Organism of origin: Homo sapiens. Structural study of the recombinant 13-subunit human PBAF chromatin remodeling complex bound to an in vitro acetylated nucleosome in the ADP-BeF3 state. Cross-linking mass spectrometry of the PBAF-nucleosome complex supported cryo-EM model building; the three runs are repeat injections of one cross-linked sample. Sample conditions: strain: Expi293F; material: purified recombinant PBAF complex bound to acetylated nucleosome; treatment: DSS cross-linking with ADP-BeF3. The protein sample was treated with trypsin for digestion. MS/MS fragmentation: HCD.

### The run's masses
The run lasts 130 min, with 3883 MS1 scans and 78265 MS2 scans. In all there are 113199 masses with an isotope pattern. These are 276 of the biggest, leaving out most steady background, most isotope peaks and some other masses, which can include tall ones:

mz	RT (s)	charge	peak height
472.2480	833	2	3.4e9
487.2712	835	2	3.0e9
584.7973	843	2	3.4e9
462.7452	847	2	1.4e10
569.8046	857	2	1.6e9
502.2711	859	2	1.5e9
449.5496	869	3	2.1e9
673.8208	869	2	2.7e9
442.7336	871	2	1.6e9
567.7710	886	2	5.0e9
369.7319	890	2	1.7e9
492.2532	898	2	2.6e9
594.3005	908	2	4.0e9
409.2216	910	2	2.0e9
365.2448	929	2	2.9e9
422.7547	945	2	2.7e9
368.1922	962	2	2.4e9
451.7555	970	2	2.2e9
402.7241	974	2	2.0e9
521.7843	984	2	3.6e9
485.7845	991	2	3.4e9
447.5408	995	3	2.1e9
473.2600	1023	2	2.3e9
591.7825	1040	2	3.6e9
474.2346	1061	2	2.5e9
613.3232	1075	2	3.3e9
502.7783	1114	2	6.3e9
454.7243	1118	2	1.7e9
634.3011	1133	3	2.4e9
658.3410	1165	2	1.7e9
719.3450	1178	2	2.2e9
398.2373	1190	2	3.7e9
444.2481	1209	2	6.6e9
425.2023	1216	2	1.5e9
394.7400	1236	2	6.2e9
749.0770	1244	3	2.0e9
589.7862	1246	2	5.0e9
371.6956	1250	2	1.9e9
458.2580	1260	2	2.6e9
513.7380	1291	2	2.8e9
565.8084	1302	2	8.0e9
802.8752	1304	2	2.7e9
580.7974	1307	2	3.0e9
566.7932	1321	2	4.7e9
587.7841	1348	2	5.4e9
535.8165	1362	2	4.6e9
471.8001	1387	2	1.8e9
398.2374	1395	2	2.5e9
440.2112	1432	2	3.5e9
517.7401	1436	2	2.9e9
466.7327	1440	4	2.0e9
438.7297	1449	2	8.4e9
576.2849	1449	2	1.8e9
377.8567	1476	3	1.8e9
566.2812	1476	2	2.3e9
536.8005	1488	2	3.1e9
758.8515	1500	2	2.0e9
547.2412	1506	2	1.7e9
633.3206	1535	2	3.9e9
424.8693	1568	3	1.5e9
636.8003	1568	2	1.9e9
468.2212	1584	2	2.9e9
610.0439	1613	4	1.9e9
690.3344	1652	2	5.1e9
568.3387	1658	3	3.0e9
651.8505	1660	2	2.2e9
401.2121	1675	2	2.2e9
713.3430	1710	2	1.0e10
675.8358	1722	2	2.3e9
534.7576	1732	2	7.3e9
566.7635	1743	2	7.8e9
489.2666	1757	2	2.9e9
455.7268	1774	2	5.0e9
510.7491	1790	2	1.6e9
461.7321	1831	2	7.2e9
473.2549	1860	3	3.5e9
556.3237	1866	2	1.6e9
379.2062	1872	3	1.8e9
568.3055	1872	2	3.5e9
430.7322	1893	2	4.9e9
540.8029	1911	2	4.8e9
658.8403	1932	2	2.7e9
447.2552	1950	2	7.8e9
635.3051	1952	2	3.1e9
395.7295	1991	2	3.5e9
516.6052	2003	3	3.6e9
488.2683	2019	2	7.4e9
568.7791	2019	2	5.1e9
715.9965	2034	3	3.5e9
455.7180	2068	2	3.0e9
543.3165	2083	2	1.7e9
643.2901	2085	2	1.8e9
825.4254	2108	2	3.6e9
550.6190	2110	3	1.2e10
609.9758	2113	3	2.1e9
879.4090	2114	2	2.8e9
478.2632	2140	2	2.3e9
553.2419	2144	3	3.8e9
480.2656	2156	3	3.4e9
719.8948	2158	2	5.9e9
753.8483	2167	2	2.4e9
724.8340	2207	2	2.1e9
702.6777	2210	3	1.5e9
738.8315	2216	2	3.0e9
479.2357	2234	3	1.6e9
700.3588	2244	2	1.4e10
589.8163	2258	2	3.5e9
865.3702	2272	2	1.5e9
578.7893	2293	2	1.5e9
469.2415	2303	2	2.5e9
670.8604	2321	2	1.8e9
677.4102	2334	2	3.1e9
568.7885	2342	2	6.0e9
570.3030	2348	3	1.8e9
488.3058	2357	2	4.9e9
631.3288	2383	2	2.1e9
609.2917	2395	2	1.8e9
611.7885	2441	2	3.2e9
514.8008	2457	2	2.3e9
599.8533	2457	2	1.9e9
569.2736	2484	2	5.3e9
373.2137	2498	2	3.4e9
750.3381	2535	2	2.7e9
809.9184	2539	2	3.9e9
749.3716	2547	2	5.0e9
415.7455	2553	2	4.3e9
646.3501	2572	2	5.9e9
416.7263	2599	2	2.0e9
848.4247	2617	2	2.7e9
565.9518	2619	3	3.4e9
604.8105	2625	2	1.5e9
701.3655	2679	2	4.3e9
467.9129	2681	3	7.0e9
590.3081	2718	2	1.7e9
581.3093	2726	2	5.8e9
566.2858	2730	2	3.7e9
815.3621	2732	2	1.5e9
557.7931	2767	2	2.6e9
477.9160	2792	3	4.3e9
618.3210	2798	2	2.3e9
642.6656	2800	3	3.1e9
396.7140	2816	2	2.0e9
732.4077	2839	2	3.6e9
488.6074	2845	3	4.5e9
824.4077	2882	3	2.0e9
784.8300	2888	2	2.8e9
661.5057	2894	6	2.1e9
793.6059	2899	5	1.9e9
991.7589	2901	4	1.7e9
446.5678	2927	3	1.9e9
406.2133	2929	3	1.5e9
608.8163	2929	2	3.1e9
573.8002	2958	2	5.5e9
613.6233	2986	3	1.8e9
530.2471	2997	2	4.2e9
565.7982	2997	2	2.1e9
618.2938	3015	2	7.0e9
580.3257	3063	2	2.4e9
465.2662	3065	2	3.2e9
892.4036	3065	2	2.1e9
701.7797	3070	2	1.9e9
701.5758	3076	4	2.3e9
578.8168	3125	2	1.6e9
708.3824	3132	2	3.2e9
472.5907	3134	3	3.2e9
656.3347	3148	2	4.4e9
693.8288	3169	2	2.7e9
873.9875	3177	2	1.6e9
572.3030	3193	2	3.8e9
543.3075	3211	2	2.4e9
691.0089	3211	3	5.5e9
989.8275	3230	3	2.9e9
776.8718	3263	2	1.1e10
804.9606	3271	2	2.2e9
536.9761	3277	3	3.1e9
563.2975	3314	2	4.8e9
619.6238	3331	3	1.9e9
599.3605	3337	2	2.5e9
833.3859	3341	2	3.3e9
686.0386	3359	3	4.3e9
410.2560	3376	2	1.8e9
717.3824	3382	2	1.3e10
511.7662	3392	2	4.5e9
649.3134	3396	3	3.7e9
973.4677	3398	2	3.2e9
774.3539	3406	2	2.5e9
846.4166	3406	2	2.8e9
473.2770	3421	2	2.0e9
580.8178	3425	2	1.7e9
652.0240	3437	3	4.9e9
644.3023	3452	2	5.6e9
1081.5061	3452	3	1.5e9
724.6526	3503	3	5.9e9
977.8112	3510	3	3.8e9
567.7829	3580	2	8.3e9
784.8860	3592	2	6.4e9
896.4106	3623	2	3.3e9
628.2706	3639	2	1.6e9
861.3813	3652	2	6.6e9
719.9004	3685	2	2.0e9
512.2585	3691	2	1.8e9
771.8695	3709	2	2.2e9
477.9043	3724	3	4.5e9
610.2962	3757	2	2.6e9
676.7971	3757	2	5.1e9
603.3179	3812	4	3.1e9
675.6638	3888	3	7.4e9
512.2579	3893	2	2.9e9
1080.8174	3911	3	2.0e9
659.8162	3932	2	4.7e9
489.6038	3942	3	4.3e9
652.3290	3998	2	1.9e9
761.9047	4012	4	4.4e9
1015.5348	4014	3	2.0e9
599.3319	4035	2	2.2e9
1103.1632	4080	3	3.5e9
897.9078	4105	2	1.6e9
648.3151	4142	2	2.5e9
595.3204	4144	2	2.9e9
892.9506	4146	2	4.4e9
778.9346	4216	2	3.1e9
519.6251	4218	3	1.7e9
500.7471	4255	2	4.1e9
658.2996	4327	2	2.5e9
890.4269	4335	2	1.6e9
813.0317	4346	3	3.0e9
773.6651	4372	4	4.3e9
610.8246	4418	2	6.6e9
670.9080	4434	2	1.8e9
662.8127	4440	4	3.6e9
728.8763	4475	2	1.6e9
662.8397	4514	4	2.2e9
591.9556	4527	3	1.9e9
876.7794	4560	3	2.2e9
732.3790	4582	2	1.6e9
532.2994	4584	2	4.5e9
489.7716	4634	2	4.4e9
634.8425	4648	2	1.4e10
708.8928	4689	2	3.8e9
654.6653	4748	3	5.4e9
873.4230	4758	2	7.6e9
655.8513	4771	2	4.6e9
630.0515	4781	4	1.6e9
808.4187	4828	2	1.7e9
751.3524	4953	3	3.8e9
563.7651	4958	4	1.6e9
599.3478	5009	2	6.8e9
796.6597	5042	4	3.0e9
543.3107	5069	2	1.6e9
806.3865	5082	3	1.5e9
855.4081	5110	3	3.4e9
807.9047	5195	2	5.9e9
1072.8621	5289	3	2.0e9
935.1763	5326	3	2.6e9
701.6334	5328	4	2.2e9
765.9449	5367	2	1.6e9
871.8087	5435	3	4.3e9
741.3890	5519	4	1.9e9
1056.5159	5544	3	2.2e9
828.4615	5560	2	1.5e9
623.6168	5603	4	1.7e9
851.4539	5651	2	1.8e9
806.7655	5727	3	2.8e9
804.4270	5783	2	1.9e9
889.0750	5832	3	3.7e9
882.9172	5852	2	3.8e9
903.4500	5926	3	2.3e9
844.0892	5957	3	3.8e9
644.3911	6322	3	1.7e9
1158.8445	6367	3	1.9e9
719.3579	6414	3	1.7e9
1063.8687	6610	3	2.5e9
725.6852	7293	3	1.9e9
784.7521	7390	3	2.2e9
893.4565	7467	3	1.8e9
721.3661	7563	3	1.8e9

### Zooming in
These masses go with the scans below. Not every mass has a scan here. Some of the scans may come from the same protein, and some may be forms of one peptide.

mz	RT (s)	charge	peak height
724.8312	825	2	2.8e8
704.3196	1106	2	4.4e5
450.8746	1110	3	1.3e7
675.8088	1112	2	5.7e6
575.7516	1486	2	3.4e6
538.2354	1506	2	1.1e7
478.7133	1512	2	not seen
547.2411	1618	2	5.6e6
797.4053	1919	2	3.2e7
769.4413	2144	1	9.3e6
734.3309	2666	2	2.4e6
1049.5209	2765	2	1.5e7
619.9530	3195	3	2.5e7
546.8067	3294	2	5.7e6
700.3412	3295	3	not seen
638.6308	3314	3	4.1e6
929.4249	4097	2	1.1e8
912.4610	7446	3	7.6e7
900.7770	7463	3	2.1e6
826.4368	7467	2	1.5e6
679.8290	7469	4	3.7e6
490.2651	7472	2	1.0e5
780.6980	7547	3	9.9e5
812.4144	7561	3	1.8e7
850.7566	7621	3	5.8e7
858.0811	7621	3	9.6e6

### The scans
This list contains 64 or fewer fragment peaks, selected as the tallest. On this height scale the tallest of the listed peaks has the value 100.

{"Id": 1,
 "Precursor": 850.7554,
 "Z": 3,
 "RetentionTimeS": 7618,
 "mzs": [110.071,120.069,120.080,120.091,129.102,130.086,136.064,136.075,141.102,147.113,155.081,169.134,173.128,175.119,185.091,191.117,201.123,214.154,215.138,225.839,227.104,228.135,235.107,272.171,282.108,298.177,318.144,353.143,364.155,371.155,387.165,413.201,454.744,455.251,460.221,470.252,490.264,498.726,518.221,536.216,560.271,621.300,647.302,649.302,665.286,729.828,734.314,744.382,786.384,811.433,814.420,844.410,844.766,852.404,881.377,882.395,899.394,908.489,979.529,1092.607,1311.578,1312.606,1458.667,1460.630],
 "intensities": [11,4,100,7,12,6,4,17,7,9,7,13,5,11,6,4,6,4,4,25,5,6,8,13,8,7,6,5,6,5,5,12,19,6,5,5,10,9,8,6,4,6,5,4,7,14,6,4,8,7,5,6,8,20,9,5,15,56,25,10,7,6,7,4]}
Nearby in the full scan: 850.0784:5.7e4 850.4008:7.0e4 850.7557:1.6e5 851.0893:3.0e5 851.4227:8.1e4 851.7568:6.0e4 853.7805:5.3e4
Putative peptide: DPSAFFSFPVTDFIAPGYSMIIK
Certainty: 90%
From: Bromodomain-containing protein 7 (BRD7, Q9NPI1)
Annotation: 120.080 (Imm-F), 129.102 (y(1)-H2O), 130.086 (y(1)-NH3), 136.075 (Imm-Y), 147.113 (y(1)), 155.081 (int. PG), 173.128 (int. VT-CO), 185.091 (a(2)), 201.123 (int. VT), 235.107 (int. FS), 282.108 (b(3)-H2O), 298.177 (int. PVT), 318.144 (int. PGY), 353.143 (b(4)-H2O), 371.155 (b(4)), 413.201 (int. PVTD), 454.744 (y(8)²⁺), 490.264 (y(9)²⁺), 518.221 (b(5)), 536.216 (int. PGYSM), 560.271 (int. PVTDF), 649.302 (int. PGYSMI), 665.286 (b(6)), 734.314 (b(7)-H2O), 811.433 (y(7)), 844.766 (p-H2O³⁺), 881.377 (b(8)-H2O), 899.394 (b(8)), 908.489 (y(8)), 979.529 (y(9)), 1092.607 (y(10)), 1311.578 (b(12)), 1458.667 (b(13))

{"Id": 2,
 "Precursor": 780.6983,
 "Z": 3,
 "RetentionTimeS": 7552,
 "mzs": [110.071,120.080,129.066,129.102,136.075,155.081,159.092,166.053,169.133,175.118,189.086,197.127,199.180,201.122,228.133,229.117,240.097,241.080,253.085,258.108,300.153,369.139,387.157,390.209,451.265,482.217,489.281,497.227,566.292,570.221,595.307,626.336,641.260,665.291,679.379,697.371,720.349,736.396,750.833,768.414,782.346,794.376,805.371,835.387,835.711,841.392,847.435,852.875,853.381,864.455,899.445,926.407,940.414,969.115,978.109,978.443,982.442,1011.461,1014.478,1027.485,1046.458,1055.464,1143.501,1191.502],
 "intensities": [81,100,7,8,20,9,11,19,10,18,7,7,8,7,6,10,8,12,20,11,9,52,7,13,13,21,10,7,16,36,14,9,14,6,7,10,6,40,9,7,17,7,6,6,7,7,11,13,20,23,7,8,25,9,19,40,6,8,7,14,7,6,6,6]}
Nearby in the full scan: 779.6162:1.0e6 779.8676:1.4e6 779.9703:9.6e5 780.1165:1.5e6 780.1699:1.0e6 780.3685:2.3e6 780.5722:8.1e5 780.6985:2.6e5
Putative peptide: KDPSAFFSFPVTDFIAPGYSM(ox)
Certainty: 90%
From: Bromodomain-containing protein 7 (BRD7, Q9NPI1)
Annotation: 120.080 (Imm-F), 136.075 (Imm-Y), 166.053 (y(1)), 189.086 (y(2)-CH4SO), 253.085 (y(2)), 570.221 (y(5)), 641.260 (y(6)), 720.349 (b(13)²⁺), 1027.485 (b(9))

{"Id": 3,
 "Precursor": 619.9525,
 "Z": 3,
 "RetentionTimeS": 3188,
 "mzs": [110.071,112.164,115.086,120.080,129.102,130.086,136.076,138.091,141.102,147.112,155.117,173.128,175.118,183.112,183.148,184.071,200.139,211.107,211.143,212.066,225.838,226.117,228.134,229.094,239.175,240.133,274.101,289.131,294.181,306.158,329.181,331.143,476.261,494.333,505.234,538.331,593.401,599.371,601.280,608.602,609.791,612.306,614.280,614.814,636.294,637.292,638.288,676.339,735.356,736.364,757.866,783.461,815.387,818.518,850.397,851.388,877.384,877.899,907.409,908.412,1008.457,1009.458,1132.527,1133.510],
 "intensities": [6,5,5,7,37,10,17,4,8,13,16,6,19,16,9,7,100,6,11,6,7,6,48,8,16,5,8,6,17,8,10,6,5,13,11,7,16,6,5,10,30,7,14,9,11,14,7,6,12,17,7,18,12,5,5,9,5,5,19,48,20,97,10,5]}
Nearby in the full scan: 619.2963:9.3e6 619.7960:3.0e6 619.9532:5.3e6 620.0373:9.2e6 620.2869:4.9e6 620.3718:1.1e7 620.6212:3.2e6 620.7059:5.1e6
Putative peptide: NNDYQSIEELKDN(deam)FK
Certainty: 75%
Not ruled out: NNDYQ(deam)SIEELKDNFK [5%]; something else [20%]
The site of the modification is ambiguous.
From: Bromodomain-containing protein 7 (BRD7, Q9NPI1), if the peptide is right
Annotation under the best match: 120.080 (Imm-F), 129.102 (y(1)-H2O), 130.086 (y(1)-NH3), 136.076 (Imm-Y), 147.112 (y(1)), 212.066 (b(2)-NH3), 229.094 (b(2)), 294.181 (y(2)), 612.306 (y(10)²⁺), 614.280 (p-NH3³⁺), 676.339 (y(11)²⁺), 757.866 (y(12)²⁺), 815.387 (y(13)²⁺)

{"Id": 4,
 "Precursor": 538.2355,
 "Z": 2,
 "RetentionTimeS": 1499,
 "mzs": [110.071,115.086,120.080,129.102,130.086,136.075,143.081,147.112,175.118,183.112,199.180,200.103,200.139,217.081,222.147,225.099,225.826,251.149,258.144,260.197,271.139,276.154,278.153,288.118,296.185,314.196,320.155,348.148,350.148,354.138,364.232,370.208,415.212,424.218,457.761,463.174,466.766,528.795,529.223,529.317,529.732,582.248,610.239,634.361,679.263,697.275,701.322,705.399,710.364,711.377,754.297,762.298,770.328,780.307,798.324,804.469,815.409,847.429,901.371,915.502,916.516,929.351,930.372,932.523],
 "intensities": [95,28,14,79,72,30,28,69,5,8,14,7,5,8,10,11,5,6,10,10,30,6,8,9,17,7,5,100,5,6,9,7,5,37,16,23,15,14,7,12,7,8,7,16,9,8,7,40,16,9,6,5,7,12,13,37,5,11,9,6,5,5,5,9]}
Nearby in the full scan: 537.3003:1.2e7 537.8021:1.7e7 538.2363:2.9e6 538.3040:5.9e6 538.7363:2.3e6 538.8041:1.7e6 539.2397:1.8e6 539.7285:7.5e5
Putative peptide: HPMD(-h2o)FSTMK
Certainty: 80%
Not ruled out: something else [20%]
From: Bromodomain-containing protein 7 (BRD7, Q9NPI1), if the peptide is right
Annotation: 110.071 (Imm-H), 120.080 (Imm-F), 129.102 (y(1)-H2O), 130.086 (y(1)-NH3), 147.112 (y(1)), 278.153 (y(2)), 348.148 (b(3)-H2O), 463.174 (b(4)), 529.223 (p-H2O²⁺), 529.732 (p-NH3²⁺), 582.248 (a(5)), 610.239 (b(5)), 679.263 (b(6)-H2O), 697.275 (b(6)), 770.328 (a(7)), 780.307 (b(7)-H2O), 798.324 (b(7)), 901.371 (a(8)), 929.351 (b(8))

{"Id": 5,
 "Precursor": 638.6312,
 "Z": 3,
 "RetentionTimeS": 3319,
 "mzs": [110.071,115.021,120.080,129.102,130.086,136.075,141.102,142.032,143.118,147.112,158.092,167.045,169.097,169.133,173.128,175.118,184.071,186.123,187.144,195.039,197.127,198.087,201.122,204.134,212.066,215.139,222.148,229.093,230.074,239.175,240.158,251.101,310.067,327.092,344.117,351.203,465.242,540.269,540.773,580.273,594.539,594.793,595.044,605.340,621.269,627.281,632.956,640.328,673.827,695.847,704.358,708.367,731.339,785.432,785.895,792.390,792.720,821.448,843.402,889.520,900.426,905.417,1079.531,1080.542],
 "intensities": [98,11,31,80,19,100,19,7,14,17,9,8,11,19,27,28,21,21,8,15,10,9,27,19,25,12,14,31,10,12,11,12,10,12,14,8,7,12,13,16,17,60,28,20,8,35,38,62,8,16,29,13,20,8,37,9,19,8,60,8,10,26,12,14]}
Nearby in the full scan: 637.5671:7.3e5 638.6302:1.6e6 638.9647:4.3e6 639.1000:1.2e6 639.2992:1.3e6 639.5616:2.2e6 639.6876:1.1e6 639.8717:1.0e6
Putative peptide: no peptide assigned

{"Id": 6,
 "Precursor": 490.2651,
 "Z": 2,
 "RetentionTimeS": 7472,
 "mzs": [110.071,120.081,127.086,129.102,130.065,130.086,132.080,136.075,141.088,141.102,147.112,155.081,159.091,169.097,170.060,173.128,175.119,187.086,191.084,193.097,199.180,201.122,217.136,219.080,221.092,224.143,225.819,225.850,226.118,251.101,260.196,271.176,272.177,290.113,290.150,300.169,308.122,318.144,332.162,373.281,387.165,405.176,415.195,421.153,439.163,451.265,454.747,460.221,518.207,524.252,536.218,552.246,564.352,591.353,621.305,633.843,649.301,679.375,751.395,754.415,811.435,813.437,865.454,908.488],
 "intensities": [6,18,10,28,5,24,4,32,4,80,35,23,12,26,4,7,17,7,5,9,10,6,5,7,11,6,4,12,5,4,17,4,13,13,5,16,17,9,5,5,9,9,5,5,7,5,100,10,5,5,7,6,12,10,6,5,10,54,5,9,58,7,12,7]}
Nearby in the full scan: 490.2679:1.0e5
Against scan 1, this peptide measures about 1570.73 Da lighter. Shared peaks include scan 1's y(1), y(7), y(8) and y(8)²⁺.
Putative peptide: APGYSMIIK
Certainty: 99%
From: Bromodomain-containing protein 7 (BRD7, Q9NPI1) (or a close relative)
Annotation: 127.086 (int. PG-CO), 129.102 (y(1)-H2O), 130.086 (y(1)-NH3), 136.075 (Imm-Y), 141.102 (a(2)), 147.112 (y(1)), 155.081 (int. PG), 169.097 (b(2)), 191.084 (int. SM-CO), 193.097 (int. GY-CO), 219.080 (int. SM), 221.092 (int. GY), 226.118 (b(3)), 251.101 (int. YS), 260.196 (y(2)), 290.113 (int. GYS-H2O), 308.122 (int. GYS), 318.144 (int. PGY), 332.162 (int. SMI), 373.281 (y(3)), 405.176 (int. PGYS), 439.163 (int. GYSM), 454.747 (y(8)²⁺), 536.218 (int. PGYSM), 591.353 (y(5)), 649.301 (int. PGYSMI), 754.415 (y(6)), 811.435 (y(7)), 908.488 (y(8))

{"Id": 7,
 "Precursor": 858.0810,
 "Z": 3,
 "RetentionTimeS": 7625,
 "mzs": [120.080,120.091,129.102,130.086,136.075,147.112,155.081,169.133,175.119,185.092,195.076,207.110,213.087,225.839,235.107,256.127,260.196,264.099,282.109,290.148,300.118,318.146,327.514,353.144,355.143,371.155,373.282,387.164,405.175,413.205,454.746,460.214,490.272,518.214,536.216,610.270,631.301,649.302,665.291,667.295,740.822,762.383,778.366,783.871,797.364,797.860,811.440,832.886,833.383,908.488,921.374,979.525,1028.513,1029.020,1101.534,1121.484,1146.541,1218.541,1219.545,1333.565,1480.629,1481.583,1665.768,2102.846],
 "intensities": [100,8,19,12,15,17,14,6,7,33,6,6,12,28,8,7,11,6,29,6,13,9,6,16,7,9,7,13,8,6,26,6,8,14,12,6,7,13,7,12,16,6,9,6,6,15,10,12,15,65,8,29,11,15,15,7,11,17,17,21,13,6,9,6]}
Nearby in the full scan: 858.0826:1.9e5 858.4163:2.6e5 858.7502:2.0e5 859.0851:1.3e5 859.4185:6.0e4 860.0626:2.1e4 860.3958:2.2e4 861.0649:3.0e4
Putative peptide: not identified

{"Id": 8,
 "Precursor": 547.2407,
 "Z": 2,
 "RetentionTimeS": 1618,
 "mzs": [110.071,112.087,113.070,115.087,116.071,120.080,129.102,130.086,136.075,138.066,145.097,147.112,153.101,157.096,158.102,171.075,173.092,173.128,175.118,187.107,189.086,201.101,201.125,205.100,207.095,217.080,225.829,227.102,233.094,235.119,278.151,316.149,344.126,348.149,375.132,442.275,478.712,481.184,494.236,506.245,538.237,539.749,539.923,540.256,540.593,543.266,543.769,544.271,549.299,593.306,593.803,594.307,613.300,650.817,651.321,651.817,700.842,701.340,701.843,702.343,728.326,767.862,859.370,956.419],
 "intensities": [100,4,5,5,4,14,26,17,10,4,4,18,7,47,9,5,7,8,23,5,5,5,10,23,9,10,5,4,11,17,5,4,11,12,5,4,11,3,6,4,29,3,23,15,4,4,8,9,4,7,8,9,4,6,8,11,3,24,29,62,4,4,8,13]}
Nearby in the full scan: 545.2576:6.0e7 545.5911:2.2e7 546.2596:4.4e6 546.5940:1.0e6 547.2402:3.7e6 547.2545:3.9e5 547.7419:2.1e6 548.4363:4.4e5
Putative peptide: HPMDFSTMK
Certainty: 99%
From: Bromodomain-containing protein 7 (BRD7, Q9NPI1)
Annotation: 110.071 (Imm-H), 120.080 (Imm-F), 129.102 (y(1)-H2O), 130.086 (y(1)-NH3), 147.112 (y(1)), 235.119 (b(2)), 278.151 (y(2)), 344.126 (int. PMD), 348.149 (b(3)-H2O), 478.712 (y(8)²⁺), 481.184 (b(4)), 538.237 (p-H2O²⁺), 613.300 (y(5)), 728.326 (y(6)), 859.370 (y(7)), 956.419 (y(8))

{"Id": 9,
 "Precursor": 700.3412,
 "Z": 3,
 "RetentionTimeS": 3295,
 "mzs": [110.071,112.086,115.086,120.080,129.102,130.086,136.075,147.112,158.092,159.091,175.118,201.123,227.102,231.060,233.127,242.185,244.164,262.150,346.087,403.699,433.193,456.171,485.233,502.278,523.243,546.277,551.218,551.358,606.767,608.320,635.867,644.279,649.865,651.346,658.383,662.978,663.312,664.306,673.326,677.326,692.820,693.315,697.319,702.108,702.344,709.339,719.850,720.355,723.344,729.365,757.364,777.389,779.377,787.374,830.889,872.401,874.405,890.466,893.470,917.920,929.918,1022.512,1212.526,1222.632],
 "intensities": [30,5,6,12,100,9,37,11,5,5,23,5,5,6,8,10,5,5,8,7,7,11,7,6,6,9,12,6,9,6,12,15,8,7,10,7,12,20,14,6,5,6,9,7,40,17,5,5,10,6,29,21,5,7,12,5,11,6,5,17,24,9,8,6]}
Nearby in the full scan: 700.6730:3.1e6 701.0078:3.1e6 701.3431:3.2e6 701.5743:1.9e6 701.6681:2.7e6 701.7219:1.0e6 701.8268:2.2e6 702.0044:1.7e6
Putative peptide: IKNN(deam)DYQSIEELKDNFK
Certainty: 70%
Not ruled out: IKN(deam)NDYQSIEELKDNFK [15%]; something else [15%]
The site of the modification is ambiguous.
From: Bromodomain-containing protein 7 (BRD7, Q9NPI1)
Annotation under the best match: 120.080 (Imm-F), 129.102 (y(1)-H2O), 130.086 (y(1)-NH3), 136.075 (Imm-Y), 147.112 (y(1)), 242.185 (b(2)), 523.243 (y(4)), 651.346 (y(5)), 872.401 (y(14)²⁺), 893.470 (y(7)), 1022.512 (y(8)), 1222.632 (y(10))

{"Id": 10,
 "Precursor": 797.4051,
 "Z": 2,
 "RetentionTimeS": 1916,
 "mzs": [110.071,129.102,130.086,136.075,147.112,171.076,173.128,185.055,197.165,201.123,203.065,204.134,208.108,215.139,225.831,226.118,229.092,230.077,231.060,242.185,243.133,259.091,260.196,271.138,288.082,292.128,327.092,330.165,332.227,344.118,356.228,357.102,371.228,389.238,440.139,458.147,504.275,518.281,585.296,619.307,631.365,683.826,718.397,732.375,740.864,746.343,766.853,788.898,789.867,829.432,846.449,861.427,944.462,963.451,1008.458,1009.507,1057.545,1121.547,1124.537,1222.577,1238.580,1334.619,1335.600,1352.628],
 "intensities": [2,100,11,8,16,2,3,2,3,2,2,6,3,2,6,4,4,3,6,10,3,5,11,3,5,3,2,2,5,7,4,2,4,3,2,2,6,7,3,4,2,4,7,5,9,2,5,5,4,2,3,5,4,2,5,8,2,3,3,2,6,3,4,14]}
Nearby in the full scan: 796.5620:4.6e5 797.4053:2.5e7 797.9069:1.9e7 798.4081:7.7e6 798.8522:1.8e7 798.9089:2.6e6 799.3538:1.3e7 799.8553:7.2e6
Putative peptide: IKNNDYQSIEELK
Certainty: 99%
From: Bromodomain-containing protein 7 (BRD7, Q9NPI1)
Annotation: 129.102 (y(1)-H2O), 130.086 (y(1)-NH3), 136.075 (Imm-Y), 147.112 (y(1)), 242.185 (b(2)), 260.196 (y(2)), 330.165 (int. SIE), 344.118 (int. NND), 356.228 (b(3)), 371.228 (y(3)-H2O), 389.238 (y(3)), 518.281 (y(4)), 585.296 (b(5)), 631.365 (y(5)), 718.397 (y(6)), 740.864 (y(12)²⁺), 788.898 (p-NH3²⁺), 829.432 (y(7)-NH3), 846.449 (y(7)), 963.451 (b(8)), 1009.507 (y(8)), 1124.537 (y(9)), 1238.580 (y(10)), 1334.619 (b(11)), 1335.600 (y(11)-NH3), 1352.628 (y(11))

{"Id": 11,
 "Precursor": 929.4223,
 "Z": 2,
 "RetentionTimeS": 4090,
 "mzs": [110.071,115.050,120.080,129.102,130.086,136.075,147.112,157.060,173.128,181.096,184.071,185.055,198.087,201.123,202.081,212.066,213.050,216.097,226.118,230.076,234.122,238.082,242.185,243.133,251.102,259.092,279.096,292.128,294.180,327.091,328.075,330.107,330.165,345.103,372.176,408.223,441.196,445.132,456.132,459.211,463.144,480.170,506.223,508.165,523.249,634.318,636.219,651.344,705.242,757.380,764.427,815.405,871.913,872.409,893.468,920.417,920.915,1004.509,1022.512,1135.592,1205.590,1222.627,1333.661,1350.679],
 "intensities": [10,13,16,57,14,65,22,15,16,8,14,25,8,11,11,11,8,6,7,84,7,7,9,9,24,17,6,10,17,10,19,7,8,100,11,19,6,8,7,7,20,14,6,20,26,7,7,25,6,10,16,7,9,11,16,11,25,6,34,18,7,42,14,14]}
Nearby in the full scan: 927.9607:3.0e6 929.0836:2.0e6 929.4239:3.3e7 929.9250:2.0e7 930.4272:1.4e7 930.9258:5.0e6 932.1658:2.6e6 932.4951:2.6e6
Putative peptide: N(deam)NDYQSIEELKDNFK
Certainty: 55%
Not ruled out: NN(deam)DYQSIEELKDNFK [45%]
The site of the modification is ambiguous.
From: Bromodomain-containing protein 7 (BRD7, Q9NPI1)
Annotation under the best match: 120.080 (Imm-F), 129.102 (y(1)-H2O), 130.086 (y(1)-NH3), 136.075 (Imm-Y), 147.112 (y(1)), 173.128 (int. SI-CO), 198.087 (int. QS-H2O), 201.123 (int. SI), 202.081 (a(2)), 212.066 (b(2)-H2O), 213.050 (b(2)-NH3), 216.097 (int. QS), 230.076 (b(2)), 242.185 (int. LK), 243.133 (int. IE), 251.102 (int. DY-CO), 259.092 (int. EE), 279.096 (int. DY), 292.128 (int. YQ), 294.180 (y(2)), 327.091 (b(3)-H2O), 328.075 (b(3)-NH3), 330.165 (int. SIE), 345.103 (b(3)), 372.176 (int. IEE), 408.223 (y(3)), 480.170 (a(4)), 506.223 (y(4)-NH3), 508.165 (b(4)), 523.249 (y(4)), 634.318 (y(5)-NH3), 636.219 (b(5)), 651.344 (y(5)), 705.242 (b(6)-H2O), 757.380 (y(12)²⁺), 764.427 (y(6)), 871.913 (y(14)²⁺), 872.409 (y(14)²⁺ isotope), 893.468 (y(7)), 920.417 (p-H2O²⁺), 920.915 (p-NH3²⁺), 1004.509 (y(8)-H2O), 1022.512 (y(8)), 1135.592 (y(9)), 1205.590 (y(10)-NH3), 1222.627 (y(10)), 1333.661 (y(11)-NH3), 1350.679 (y(11))

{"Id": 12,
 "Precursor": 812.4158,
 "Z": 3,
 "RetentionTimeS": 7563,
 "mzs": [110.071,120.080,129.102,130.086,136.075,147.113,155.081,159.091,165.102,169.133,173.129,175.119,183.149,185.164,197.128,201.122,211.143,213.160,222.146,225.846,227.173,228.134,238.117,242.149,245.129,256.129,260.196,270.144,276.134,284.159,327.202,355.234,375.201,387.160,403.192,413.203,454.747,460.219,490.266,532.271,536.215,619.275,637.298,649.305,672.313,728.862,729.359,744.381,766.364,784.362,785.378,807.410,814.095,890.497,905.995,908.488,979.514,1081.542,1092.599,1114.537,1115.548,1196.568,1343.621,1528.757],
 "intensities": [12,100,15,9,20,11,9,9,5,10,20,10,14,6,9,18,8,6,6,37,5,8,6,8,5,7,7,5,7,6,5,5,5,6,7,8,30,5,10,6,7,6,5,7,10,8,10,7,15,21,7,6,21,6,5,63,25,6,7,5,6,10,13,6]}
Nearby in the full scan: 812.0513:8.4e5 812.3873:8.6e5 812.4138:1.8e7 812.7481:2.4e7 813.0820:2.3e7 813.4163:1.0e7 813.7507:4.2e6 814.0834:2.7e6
Compared with scan 1, the neutral mass is about 115.02 Da lighter. Shared peaks include scan 1's y(1), y(8), y(8)²⁺, y(9), y(9)²⁺ and y(10). Moved by the same mass: scan 1's b(4) to 256.129 (b(3) here), b(5) to 403.192 (b(4) here), b(8) to 784.362 (b(7) here), b(12) to 1196.568 (b(11) here), b(13) to 1343.621 (b(12) here).
Putative peptide: PSAFFSFPVTDFIAPGYSMIIK
Certainty: 99%
From: Bromodomain-containing protein 7 (BRD7, Q9NPI1)
Annotation: 120.080 (Imm-F), 129.102 (y(1)-H2O), 130.086 (y(1)-NH3), 136.075 (Imm-Y), 147.113 (y(1)), 155.081 (int. PG), 169.133 (int. PV-CO), 173.129 (int. VT-CO), 197.128 (int. PV), 201.122 (int. VT), 227.173 (int. II), 228.134 (a(3)), 238.117 (b(3)-H2O), 245.129 (int. FP), 256.129 (b(3)), 260.196 (y(2)), 375.201 (a(4)), 403.192 (b(4)), 413.203 (int. PVTD), 454.747 (y(8)²⁺), 490.266 (y(9)²⁺), 536.215 (int. PGYSM), 637.298 (b(6)), 766.364 (b(7)-H2O), 784.362 (b(7)), 908.488 (y(8)), 979.514 (y(9)), 1081.542 (b(10)), 1092.599 (y(10)), 1196.568 (b(11)), 1343.621 (b(12))

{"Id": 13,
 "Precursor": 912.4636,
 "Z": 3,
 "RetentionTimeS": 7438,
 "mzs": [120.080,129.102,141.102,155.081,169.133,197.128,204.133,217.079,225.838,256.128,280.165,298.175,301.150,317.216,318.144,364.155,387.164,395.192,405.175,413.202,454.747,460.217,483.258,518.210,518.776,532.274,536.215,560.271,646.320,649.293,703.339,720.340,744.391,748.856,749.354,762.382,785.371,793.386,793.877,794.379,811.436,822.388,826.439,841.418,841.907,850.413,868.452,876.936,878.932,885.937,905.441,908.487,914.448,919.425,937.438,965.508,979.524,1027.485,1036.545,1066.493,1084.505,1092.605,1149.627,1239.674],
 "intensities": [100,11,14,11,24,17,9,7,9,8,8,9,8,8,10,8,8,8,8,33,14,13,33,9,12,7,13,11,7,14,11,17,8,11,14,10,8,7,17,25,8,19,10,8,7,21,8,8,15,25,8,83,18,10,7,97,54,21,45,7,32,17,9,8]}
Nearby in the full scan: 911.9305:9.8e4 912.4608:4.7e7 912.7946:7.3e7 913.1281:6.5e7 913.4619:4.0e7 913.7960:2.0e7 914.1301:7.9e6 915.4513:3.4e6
Putative peptide: K(cam)DPSAFFSFPVTDFIAPGYSMIIK
Certainty: 20%
Not ruled out: KD(cam)PSAFFSFPVTDFIAPGYSMIIK [15%]; something else [65%]
The site of the modification is ambiguous.
From: Bromodomain-containing protein 7 (BRD7, Q9NPI1), if the peptide is right
Annotation under the best match: 120.080 (Imm-F), 129.102 (y(1)-H2O), 155.081 (int. PG), 169.133 (int. PV-CO), 197.128 (int. PV), 256.128 (int. PSA), 280.165 (int. PVT-H2O), 298.175 (int. PVT), 301.150 (b(2)), 318.144 (int. PGY), 405.175 (int. PGYS), 413.202 (int. PVTD), 454.747 (y(8)²⁺), 460.217 (b(8)-H2O²⁺), 536.215 (int. PGYSM), 560.271 (int. PVTDF), 703.339 (b(6)), 748.856 (b(13)²⁺), 749.354 (b(13)²⁺ isotope), 811.436 (y(7)), 822.388 (b(14)²⁺), 826.439 (y(15)²⁺), 850.413 (b(7)), 878.932 (b(15)²⁺), 905.441 (b(16)-H2O²⁺), 908.487 (y(8)), 914.448 (b(16)²⁺), 919.425 (b(8)-H2O), 937.438 (b(8)), 979.524 (y(9)), 1066.493 (b(9)-H2O), 1084.505 (b(9)), 1092.605 (y(10)), 1239.674 (y(11))

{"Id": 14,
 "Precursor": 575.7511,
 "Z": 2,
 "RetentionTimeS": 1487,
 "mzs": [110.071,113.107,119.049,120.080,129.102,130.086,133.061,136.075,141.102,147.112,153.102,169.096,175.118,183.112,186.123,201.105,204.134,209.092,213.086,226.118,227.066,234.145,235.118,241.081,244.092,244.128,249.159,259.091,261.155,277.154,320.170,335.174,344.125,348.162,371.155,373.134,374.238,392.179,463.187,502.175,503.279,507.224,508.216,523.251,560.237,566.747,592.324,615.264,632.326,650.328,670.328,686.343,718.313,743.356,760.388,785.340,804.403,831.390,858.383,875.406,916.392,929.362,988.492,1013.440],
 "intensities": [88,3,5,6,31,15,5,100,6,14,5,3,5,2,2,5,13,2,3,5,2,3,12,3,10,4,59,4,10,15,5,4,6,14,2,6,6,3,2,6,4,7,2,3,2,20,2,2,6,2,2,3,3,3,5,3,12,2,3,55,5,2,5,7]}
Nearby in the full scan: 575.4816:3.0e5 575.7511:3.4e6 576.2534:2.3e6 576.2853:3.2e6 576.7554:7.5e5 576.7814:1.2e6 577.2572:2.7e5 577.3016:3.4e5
Against scan 8, the neutral mass is about 57.02 Da heavier. Recurring here: scan 8's b(2) and y(1). Moved by the same mass, divided by the ion's charge: scan 8's y(2) to 335.174, y(6) to 785.340, y(7) to 916.392, y(8) to 1013.440, y(8)²⁺ to 507.224.
Putative peptide: HPMDFSTM(cam)K
Certainty: 70%
Not ruled out: something else [30%]
From: Bromodomain-containing protein 7 (BRD7, Q9NPI1), if the peptide is right
Annotation: 110.071 (Imm-H), 120.080 (Imm-F), 129.102 (y(1)-H2O), 130.086 (y(1)-NH3), 147.112 (y(1)), 235.118 (b(2)), 335.174 (y(2)), 344.125 (int. PMD), 507.224 (y(8)²⁺), 523.251 (y(4)), 566.747 (p-H2O²⁺), 785.340 (y(6)), 916.392 (y(7)), 1013.440 (y(8))

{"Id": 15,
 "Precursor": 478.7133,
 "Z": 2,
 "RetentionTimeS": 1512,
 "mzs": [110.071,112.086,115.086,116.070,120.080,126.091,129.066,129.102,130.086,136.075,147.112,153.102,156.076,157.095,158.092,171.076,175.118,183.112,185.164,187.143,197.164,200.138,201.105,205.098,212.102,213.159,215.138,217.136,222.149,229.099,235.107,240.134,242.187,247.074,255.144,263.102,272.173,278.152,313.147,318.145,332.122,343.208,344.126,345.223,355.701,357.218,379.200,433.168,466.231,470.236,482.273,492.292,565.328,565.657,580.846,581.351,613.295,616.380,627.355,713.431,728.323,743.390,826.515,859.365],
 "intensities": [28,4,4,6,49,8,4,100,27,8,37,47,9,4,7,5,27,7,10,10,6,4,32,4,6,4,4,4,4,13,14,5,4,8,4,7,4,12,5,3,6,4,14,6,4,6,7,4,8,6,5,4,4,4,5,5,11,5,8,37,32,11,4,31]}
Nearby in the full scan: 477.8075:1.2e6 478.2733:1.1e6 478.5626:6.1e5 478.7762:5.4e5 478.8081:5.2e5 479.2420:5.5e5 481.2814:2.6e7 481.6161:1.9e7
Relative to scan 8, the neutral mass is about 137.05 Da lighter. Shared peaks include that scan's y(1), y(2), y(5), y(6) and y(7). Shifted by that mass: that scan's b(4) to 344.126 (b(3) here).
Putative peptide: PMDFSTMK
Certainty: 99%
From: Bromodomain-containing protein 7 (BRD7, Q9NPI1)
Annotation: 120.080 (Imm-F), 129.102 (y(1)-H2O), 130.086 (y(1)-NH3), 147.112 (y(1)), 201.105 (a(2)), 229.099 (b(2)), 278.152 (y(2)), 344.126 (b(3)), 379.200 (y(3)), 466.231 (y(4)), 613.295 (y(5)), 728.323 (y(6)), 859.365 (y(7))

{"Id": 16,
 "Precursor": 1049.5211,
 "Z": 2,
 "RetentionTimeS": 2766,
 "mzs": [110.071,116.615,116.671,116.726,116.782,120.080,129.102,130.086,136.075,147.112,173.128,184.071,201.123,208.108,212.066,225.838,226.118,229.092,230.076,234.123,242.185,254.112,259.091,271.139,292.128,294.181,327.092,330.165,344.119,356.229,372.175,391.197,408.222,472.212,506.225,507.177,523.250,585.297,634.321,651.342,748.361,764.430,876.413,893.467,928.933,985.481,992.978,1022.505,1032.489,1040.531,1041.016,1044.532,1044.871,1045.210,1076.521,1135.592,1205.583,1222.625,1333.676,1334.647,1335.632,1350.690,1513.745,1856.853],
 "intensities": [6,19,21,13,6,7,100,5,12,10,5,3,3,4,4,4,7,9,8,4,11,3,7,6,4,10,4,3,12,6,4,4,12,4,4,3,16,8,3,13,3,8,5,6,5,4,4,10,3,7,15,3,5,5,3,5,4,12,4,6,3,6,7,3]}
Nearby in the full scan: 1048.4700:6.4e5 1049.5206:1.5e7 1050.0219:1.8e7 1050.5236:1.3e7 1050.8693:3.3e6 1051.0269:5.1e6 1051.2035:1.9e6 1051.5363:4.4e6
Against scan 10, this peptide measures about 504.23 Da heavier. Shared peaks include that scan's b(2), b(3), b(5) and y(1). Moved by the same mass: scan 10's y(2) to 764.430 (y(6) here), y(3) to 893.467 (y(7) here), y(4) to 1022.505 (y(8) here), y(5) to 1135.592 (y(9) here), y(6) to 1222.625 (y(10) here).
Putative peptide: IKNNDYQSIEELKDNFK
Certainty: 99%
From: Bromodomain-containing protein 7 (BRD7, Q9NPI1)
Annotation: 120.080 (Imm-F), 129.102 (y(1)-H2O), 130.086 (y(1)-NH3), 136.075 (Imm-Y), 147.112 (y(1)), 173.128 (int. SI-CO), 201.123 (int. SI), 229.092 (int. NN), 230.076 (int. ND), 242.185 (b(2)), 259.091 (int. EE), 292.128 (int. YQ), 294.181 (y(2)), 330.165 (int. SIE), 344.119 (int. NND), 356.229 (b(3)), 372.175 (int. IEE), 391.197 (y(3)-NH3), 408.222 (y(3)), 472.212 (int. KNND), 506.225 (y(4)-NH3), 523.250 (y(4)), 585.297 (b(5)), 634.321 (y(5)-NH3), 651.342 (y(5)), 748.361 (b(6)), 764.430 (y(6)), 876.413 (b(7)), 893.467 (y(7)), 928.933 (y(15)²⁺), 992.978 (y(16)²⁺), 1022.505 (y(8)), 1040.531 (p-H2O²⁺), 1041.016 (p-NH3²⁺), 1076.521 (b(9)), 1135.592 (y(9)), 1205.583 (b(10)), 1222.625 (y(10)), 1333.676 (y(11)-NH3), 1350.690 (y(11)), 1513.745 (y(12)), 1856.853 (y(15))

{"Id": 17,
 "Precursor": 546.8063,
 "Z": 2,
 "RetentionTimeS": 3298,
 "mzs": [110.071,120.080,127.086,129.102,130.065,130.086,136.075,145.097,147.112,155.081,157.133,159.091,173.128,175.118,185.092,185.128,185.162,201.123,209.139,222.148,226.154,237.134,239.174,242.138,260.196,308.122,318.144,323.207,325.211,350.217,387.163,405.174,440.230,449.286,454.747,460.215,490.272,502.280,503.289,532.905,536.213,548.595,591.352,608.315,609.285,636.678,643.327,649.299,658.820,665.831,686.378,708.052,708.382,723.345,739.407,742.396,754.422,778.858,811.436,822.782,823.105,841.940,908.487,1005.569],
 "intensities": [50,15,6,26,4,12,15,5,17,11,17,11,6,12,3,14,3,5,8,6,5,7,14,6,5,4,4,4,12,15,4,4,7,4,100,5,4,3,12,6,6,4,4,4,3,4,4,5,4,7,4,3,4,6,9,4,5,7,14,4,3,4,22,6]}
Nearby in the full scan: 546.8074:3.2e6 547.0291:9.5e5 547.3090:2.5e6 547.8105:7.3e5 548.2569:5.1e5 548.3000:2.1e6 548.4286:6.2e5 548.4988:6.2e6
Against scan 6, this peptide measures about 113.08 Da heavier. The peaks in common include scan 6's y(1), y(2), y(5), y(7), y(8) and y(8)²⁺.
Putative peptide: IAPGYSMIIK
Certainty: 99%
From: Bromodomain-containing protein 7 (BRD7, Q9NPI1) (or a close relative)
Annotation: 129.102 (y(1)-H2O), 130.086 (y(1)-NH3), 136.075 (Imm-Y), 147.112 (y(1)), 157.133 (a(2)), 185.128 (b(2)), 260.196 (y(2)), 308.122 (int. GYS), 318.144 (int. PGY), 405.174 (int. PGYS), 454.747 (y(8)²⁺), 536.213 (int. PGYSM), 591.352 (y(5)), 649.299 (int. PGYSMI), 811.436 (y(7)), 908.487 (y(8))

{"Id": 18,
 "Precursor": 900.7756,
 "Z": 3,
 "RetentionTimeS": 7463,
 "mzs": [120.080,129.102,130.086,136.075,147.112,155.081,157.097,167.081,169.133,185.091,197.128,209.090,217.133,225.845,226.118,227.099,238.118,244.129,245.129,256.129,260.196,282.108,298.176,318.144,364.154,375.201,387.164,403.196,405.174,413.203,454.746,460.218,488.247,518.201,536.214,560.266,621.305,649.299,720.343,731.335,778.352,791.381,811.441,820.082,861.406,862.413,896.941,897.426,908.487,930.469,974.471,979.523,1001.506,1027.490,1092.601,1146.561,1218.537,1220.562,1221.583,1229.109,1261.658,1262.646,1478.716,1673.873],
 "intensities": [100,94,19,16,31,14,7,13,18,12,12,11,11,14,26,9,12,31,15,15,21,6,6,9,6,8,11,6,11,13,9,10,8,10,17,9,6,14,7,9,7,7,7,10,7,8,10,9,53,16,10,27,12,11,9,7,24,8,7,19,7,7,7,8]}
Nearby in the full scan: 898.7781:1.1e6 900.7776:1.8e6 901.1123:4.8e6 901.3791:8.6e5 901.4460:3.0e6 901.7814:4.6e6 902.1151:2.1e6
Putative peptide: KDPSAFFSFPVTDFIAPGYSMIIK with a sodium ion in place of a proton (+21.982 Da); the site is not settled
Certainty: 40%
Not ruled out: something else [60%]
From: Bromodomain-containing protein 7 (BRD7, Q9NPI1), if the peptide is right
Annotation: 120.080 (Imm-F), 129.102 (y(1)-H2O), 130.086 (y(1)-NH3), 136.075 (Imm-Y), 147.112 (y(1)), 155.081 (int. PG), 157.097 (int. PS-CO), 167.081 (int. PS-H2O), 169.133 (int. PV-CO), 185.091 (int. PS), 197.128 (int. PV), 217.133 (int. FP-CO), 226.118 (b(2)-H2O), 227.099 (b(2)-NH3), 238.118 (int. PSA-H2O), 244.129 (b(2)), 245.129 (int. FP), 256.129 (int. PSA), 260.196 (y(2)), 298.176 (int. PVT), 318.144 (int. PGY), 403.196 (int. PSAF), 405.174 (int. PGYS), 454.746 (y(8)²⁺), 536.214 (int. PGYSM), 649.299 (int. PGYSMI), 731.335 (b(13)²⁺), 811.441 (y(7)), 861.406 (b(15)²⁺), 862.413 (b(8)-H2O), 896.941 (b(16)²⁺), 908.487 (y(8)), 979.523 (y(9)), 1027.490 (b(9)), 1092.601 (y(10)), 1229.109 (y(22)²⁺), 1673.873 (y(15))

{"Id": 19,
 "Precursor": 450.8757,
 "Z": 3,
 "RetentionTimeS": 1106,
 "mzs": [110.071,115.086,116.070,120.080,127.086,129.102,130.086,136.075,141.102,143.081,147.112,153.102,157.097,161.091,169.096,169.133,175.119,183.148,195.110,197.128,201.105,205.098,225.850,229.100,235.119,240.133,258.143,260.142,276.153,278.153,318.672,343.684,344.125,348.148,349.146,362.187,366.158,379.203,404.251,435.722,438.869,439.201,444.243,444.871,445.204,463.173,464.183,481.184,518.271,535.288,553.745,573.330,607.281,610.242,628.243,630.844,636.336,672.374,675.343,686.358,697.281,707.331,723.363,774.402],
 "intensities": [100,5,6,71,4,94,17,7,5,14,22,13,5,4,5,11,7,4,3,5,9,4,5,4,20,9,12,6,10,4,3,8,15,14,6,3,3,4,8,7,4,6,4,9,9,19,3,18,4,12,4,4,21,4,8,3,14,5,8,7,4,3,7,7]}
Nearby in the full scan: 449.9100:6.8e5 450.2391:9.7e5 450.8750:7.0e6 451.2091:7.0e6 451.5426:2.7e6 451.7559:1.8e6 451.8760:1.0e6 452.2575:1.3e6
Compared with scan 8, the neutral mass is about 257.14 Da heavier. Shared peaks include scan 8's b(2), b(4) and y(1). Moved by the same mass, divided by the ion's charge: scan 8's y(2) to 535.288 (y(4) here), y(8)²⁺ to 607.281 (y(10)²⁺ here).
Putative peptide: HPMDFSTMKEK
Certainty: 99%
From: Bromodomain-containing protein 7 (BRD7, Q9NPI1)
Annotation: 110.071 (Imm-H), 120.080 (Imm-F), 129.102 (y(1)-H2O), 130.086 (y(1)-NH3), 147.112 (y(1)), 201.105 (int. PM-CO), 229.100 (int. PM), 235.119 (b(2)), 258.143 (y(2)-H2O), 260.142 (int. MK), 276.153 (y(2)), 318.672 (y(5)²⁺), 344.125 (int. PMD), 348.148 (b(3)-H2O), 362.187 (y(6)²⁺), 366.158 (b(3)), 404.251 (y(3)), 435.722 (y(7)²⁺), 444.871 (p-H2O³⁺), 445.204 (p-NH3³⁺), 463.173 (b(4)-H2O), 481.184 (b(4)), 535.288 (y(4)), 607.281 (y(10)²⁺), 610.242 (b(5)-H2O), 636.336 (y(5)), 723.363 (y(6))

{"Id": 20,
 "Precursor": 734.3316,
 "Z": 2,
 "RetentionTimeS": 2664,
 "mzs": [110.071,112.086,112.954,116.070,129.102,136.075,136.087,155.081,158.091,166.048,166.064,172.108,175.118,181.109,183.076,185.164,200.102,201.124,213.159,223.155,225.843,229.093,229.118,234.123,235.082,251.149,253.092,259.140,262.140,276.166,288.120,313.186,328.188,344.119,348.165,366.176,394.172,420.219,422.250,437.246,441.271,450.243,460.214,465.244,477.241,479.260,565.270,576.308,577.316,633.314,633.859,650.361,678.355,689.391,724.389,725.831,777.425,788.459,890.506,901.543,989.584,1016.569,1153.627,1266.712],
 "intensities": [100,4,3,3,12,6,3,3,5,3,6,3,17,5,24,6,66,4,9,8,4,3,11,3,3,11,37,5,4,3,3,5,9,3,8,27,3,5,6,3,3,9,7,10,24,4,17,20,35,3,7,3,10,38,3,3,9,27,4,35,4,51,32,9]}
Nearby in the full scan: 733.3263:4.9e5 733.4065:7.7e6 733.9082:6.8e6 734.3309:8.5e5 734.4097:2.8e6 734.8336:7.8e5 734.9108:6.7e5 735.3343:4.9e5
Putative peptide: no reliable match

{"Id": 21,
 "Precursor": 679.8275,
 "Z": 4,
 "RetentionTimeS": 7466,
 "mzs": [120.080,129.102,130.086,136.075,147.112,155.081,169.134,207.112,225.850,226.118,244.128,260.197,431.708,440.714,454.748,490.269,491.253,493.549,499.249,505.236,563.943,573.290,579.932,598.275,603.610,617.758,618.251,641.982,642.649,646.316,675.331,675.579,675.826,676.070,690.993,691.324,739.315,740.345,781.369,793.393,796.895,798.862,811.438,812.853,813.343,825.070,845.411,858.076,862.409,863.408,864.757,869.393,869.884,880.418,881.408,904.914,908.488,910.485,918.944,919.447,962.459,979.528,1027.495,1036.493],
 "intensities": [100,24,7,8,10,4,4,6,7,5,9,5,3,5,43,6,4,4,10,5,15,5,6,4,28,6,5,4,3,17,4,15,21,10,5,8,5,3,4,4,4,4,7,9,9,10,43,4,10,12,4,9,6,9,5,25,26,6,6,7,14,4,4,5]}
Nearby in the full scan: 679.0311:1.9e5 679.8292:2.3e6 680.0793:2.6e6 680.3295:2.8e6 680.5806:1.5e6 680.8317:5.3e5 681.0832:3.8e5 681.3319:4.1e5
Relative to scan 1, the neutral mass is about 166.04 Da heavier. Shared peaks include that scan's y(1), y(7), y(8), y(8)²⁺, y(9) and y(9)²⁺.
Putative peptide: KDPSAFFSFPVTDFIAPGYSMIIK plus a calcium ion in place of two protons (+37.947 Da), site not determined
Certainty: 90%
From: Bromodomain-containing protein 7 (BRD7, Q9NPI1)
Annotation: 120.080 (Imm-F), 129.102 (y(1)-H2O), 130.086 (y(1)-NH3), 136.075 (Imm-Y), 147.112 (y(1)), 155.081 (int. PG), 226.118 (b(2)-H2O), 244.128 (b(2)), 260.197 (y(2)), 431.708 (b(8)-H2O²⁺), 440.714 (b(8)²⁺), 454.748 (y(8)²⁺), 490.269 (y(9)²⁺), 499.249 (b(5)), 505.236 (b(9)-H2O²⁺), 646.316 (b(6)), 675.331 (p-H2O⁴⁺), 675.579 (p-NH3⁴⁺), 675.826 (p-NH3⁴⁺ isotope), 739.315 (b(13)²⁺), 793.393 (b(7)), 796.895 (y(14)²⁺), 811.438 (y(7)), 812.853 (b(14)²⁺), 845.411 (y(15)²⁺), 862.409 (b(8)-H2O), 869.393 (b(15)²⁺), 880.418 (b(8)), 904.914 (b(16)²⁺), 908.488 (y(8)), 918.944 (y(16)²⁺), 919.447 (y(16)²⁺ isotope), 962.459 (y(17)²⁺), 979.528 (y(9)), 1027.495 (b(9))

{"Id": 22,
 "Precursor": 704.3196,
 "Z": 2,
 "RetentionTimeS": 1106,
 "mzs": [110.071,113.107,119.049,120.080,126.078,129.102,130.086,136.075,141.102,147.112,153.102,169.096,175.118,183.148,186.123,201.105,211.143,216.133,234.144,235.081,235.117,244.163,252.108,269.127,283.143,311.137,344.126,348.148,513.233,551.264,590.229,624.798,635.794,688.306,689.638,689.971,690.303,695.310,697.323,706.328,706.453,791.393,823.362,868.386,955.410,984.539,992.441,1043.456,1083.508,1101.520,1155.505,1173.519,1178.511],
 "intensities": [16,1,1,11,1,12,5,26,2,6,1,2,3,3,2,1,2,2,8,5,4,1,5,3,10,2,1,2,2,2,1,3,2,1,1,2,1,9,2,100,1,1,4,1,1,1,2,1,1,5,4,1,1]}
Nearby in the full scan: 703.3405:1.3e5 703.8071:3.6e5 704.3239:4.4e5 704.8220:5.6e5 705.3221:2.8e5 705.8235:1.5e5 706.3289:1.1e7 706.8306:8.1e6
Putative peptide: HPMDFSTMK(cam)EK
Certainty: 15%
Not ruled out: HPMDFSTM(cam)KEK [10%]; HPMDFSTMKE(cam)K [5%]; something else [70%]
The site of the modification is ambiguous.
From: Bromodomain-containing protein 7 (BRD7, Q9NPI1), if the peptide is right
Annotation under the best match: 110.071 (Imm-H), 120.080 (Imm-F), 129.102 (y(1)-H2O), 130.086 (y(1)-NH3), 147.112 (y(1)), 235.117 (b(2)), 344.126 (int. PMD), 348.148 (b(3)-H2O), 513.233 (y(8)-NH3²⁺), 635.794 (y(10)²⁺), 695.310 (p-H2O²⁺), 1155.505 (y(9)-H2O), 1173.519 (y(9))

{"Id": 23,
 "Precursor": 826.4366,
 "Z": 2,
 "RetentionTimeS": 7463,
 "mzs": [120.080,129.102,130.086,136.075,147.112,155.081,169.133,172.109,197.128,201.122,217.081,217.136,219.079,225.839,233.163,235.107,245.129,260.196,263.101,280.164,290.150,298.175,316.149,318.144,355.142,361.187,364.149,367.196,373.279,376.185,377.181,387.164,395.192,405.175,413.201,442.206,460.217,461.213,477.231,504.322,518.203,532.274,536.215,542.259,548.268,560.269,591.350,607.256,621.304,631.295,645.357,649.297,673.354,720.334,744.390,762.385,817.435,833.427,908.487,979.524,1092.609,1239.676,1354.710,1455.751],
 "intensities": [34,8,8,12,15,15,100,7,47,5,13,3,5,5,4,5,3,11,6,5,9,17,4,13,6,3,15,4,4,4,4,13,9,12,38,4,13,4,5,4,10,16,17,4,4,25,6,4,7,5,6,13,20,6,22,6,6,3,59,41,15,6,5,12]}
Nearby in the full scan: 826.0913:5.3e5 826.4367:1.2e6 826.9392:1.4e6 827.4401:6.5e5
Relative to scan 17, the neutral mass is about 559.26 Da heavier. Shared peaks include scan 17's y(1), y(2), y(5) and y(8). Shifted by that mass: scan 17's b(2) to 744.390 (b(7) here).
Putative peptide: PVTDFIAPGYSMIIK
Certainty: 99%
From: Bromodomain-containing protein 7 (BRD7, Q9NPI1)
Annotation: 120.080 (Imm-F), 129.102 (y(1)-H2O), 130.086 (y(1)-NH3), 136.075 (Imm-Y), 147.112 (y(1)), 155.081 (int. PG), 169.133 (a(2)), 197.128 (b(2)), 201.122 (int. VT), 217.081 (int. TD), 217.136 (int. MI-CO), 219.079 (int. SM), 235.107 (int. DF-CO), 245.129 (int. MI), 260.196 (y(2)), 263.101 (int. DF), 280.164 (b(3)-H2O), 298.175 (b(3)), 316.149 (int. VTD), 318.144 (int. PGY), 364.149 (int. TDF), 373.279 (y(3)), 376.185 (int. DFI), 395.192 (b(4)-H2O), 405.175 (int. PGYS), 413.201 (b(4)), 477.231 (int. TDFI), 504.322 (y(4)), 532.274 (a(5)), 536.215 (int. PGYSM), 542.259 (b(5)-H2O), 560.269 (b(5)), 591.350 (y(5)), 645.357 (a(6)), 649.297 (int. PGYSMI), 673.354 (b(6)), 744.390 (b(7)), 817.435 (p-H2O²⁺), 908.487 (y(8)), 979.524 (y(9)), 1092.609 (y(10)), 1239.676 (y(11)), 1354.710 (y(12)), 1455.751 (y(13))

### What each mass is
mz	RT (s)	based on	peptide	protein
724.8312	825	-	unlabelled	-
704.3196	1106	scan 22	HPMDFSTMK(cam)EK (only a guess)	BRD7, if the peptide is right
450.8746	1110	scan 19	HPMDFSTMKEK	BRD7
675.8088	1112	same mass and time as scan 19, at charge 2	HPMDFSTMKEK	BRD7
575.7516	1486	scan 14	HPMDFSTM(cam)K (uncertain)	BRD7, if the peptide is right
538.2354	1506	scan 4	HPMD(-h2o)FSTMK (uncertain)	BRD7, if the peptide is right
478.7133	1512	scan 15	PMDFSTMK	BRD7
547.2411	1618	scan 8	HPMDFSTMK	BRD7
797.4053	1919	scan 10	IKNNDYQSIEELK	BRD7
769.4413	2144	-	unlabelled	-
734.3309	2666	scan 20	unlabelled	-
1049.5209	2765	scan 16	IKNNDYQSIEELKDNFK	BRD7
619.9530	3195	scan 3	NNDYQSIEELKDN(deam)FK (uncertain)	BRD7, if the peptide is right
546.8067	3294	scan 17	IAPGYSMIIK	BRD7 (or a close relative)
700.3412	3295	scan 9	IKNN(deam)DYQSIEELKDNFK (site uncertain)	BRD7
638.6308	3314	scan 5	unlabelled	-
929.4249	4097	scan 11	N(deam)NDYQSIEELKDNFK (site uncertain)	BRD7
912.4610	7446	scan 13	K(cam)DPSAFFSFPVTDFIAPGYSMIIK (only a guess)	BRD7, if the peptide is right
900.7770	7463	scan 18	KDPSAFFSFPVTDFIAPGYSMIIK and a sodium ion in place of a proton (+21.982 Da), position not fixed by the fragments (only a guess)	BRD7, if the peptide is right
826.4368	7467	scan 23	PVTDFIAPGYSMIIK	BRD7
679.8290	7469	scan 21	KDPSAFFSFPVTDFIAPGYSMIIK plus a calcium ion in place of two protons (+37.947 Da), site not determined	BRD7
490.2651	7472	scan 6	APGYSMIIK	BRD7 (or a close relative)
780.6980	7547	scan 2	KDPSAFFSFPVTDFIAPGYSM(ox)	BRD7
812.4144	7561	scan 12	PSAFFSFPVTDFIAPGYSMIIK	BRD7
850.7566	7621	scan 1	DPSAFFSFPVTDFIAPGYSMIIK	BRD7
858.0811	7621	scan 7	unlabelled	-

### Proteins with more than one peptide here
- Scans 1, 2, 6, 8, 9, 10, 11, 12, 15, 16, 17, 19, 21 and 23: 13 peptides of Bromodomain-containing protein 7 (BRD7, Q9NPI1). These scans cover residues 150-201 of its 651 residues. 2 of the peptides could also come from a close relative. Scans 3, 4, 13, 14, 18 and 22 may belong here too.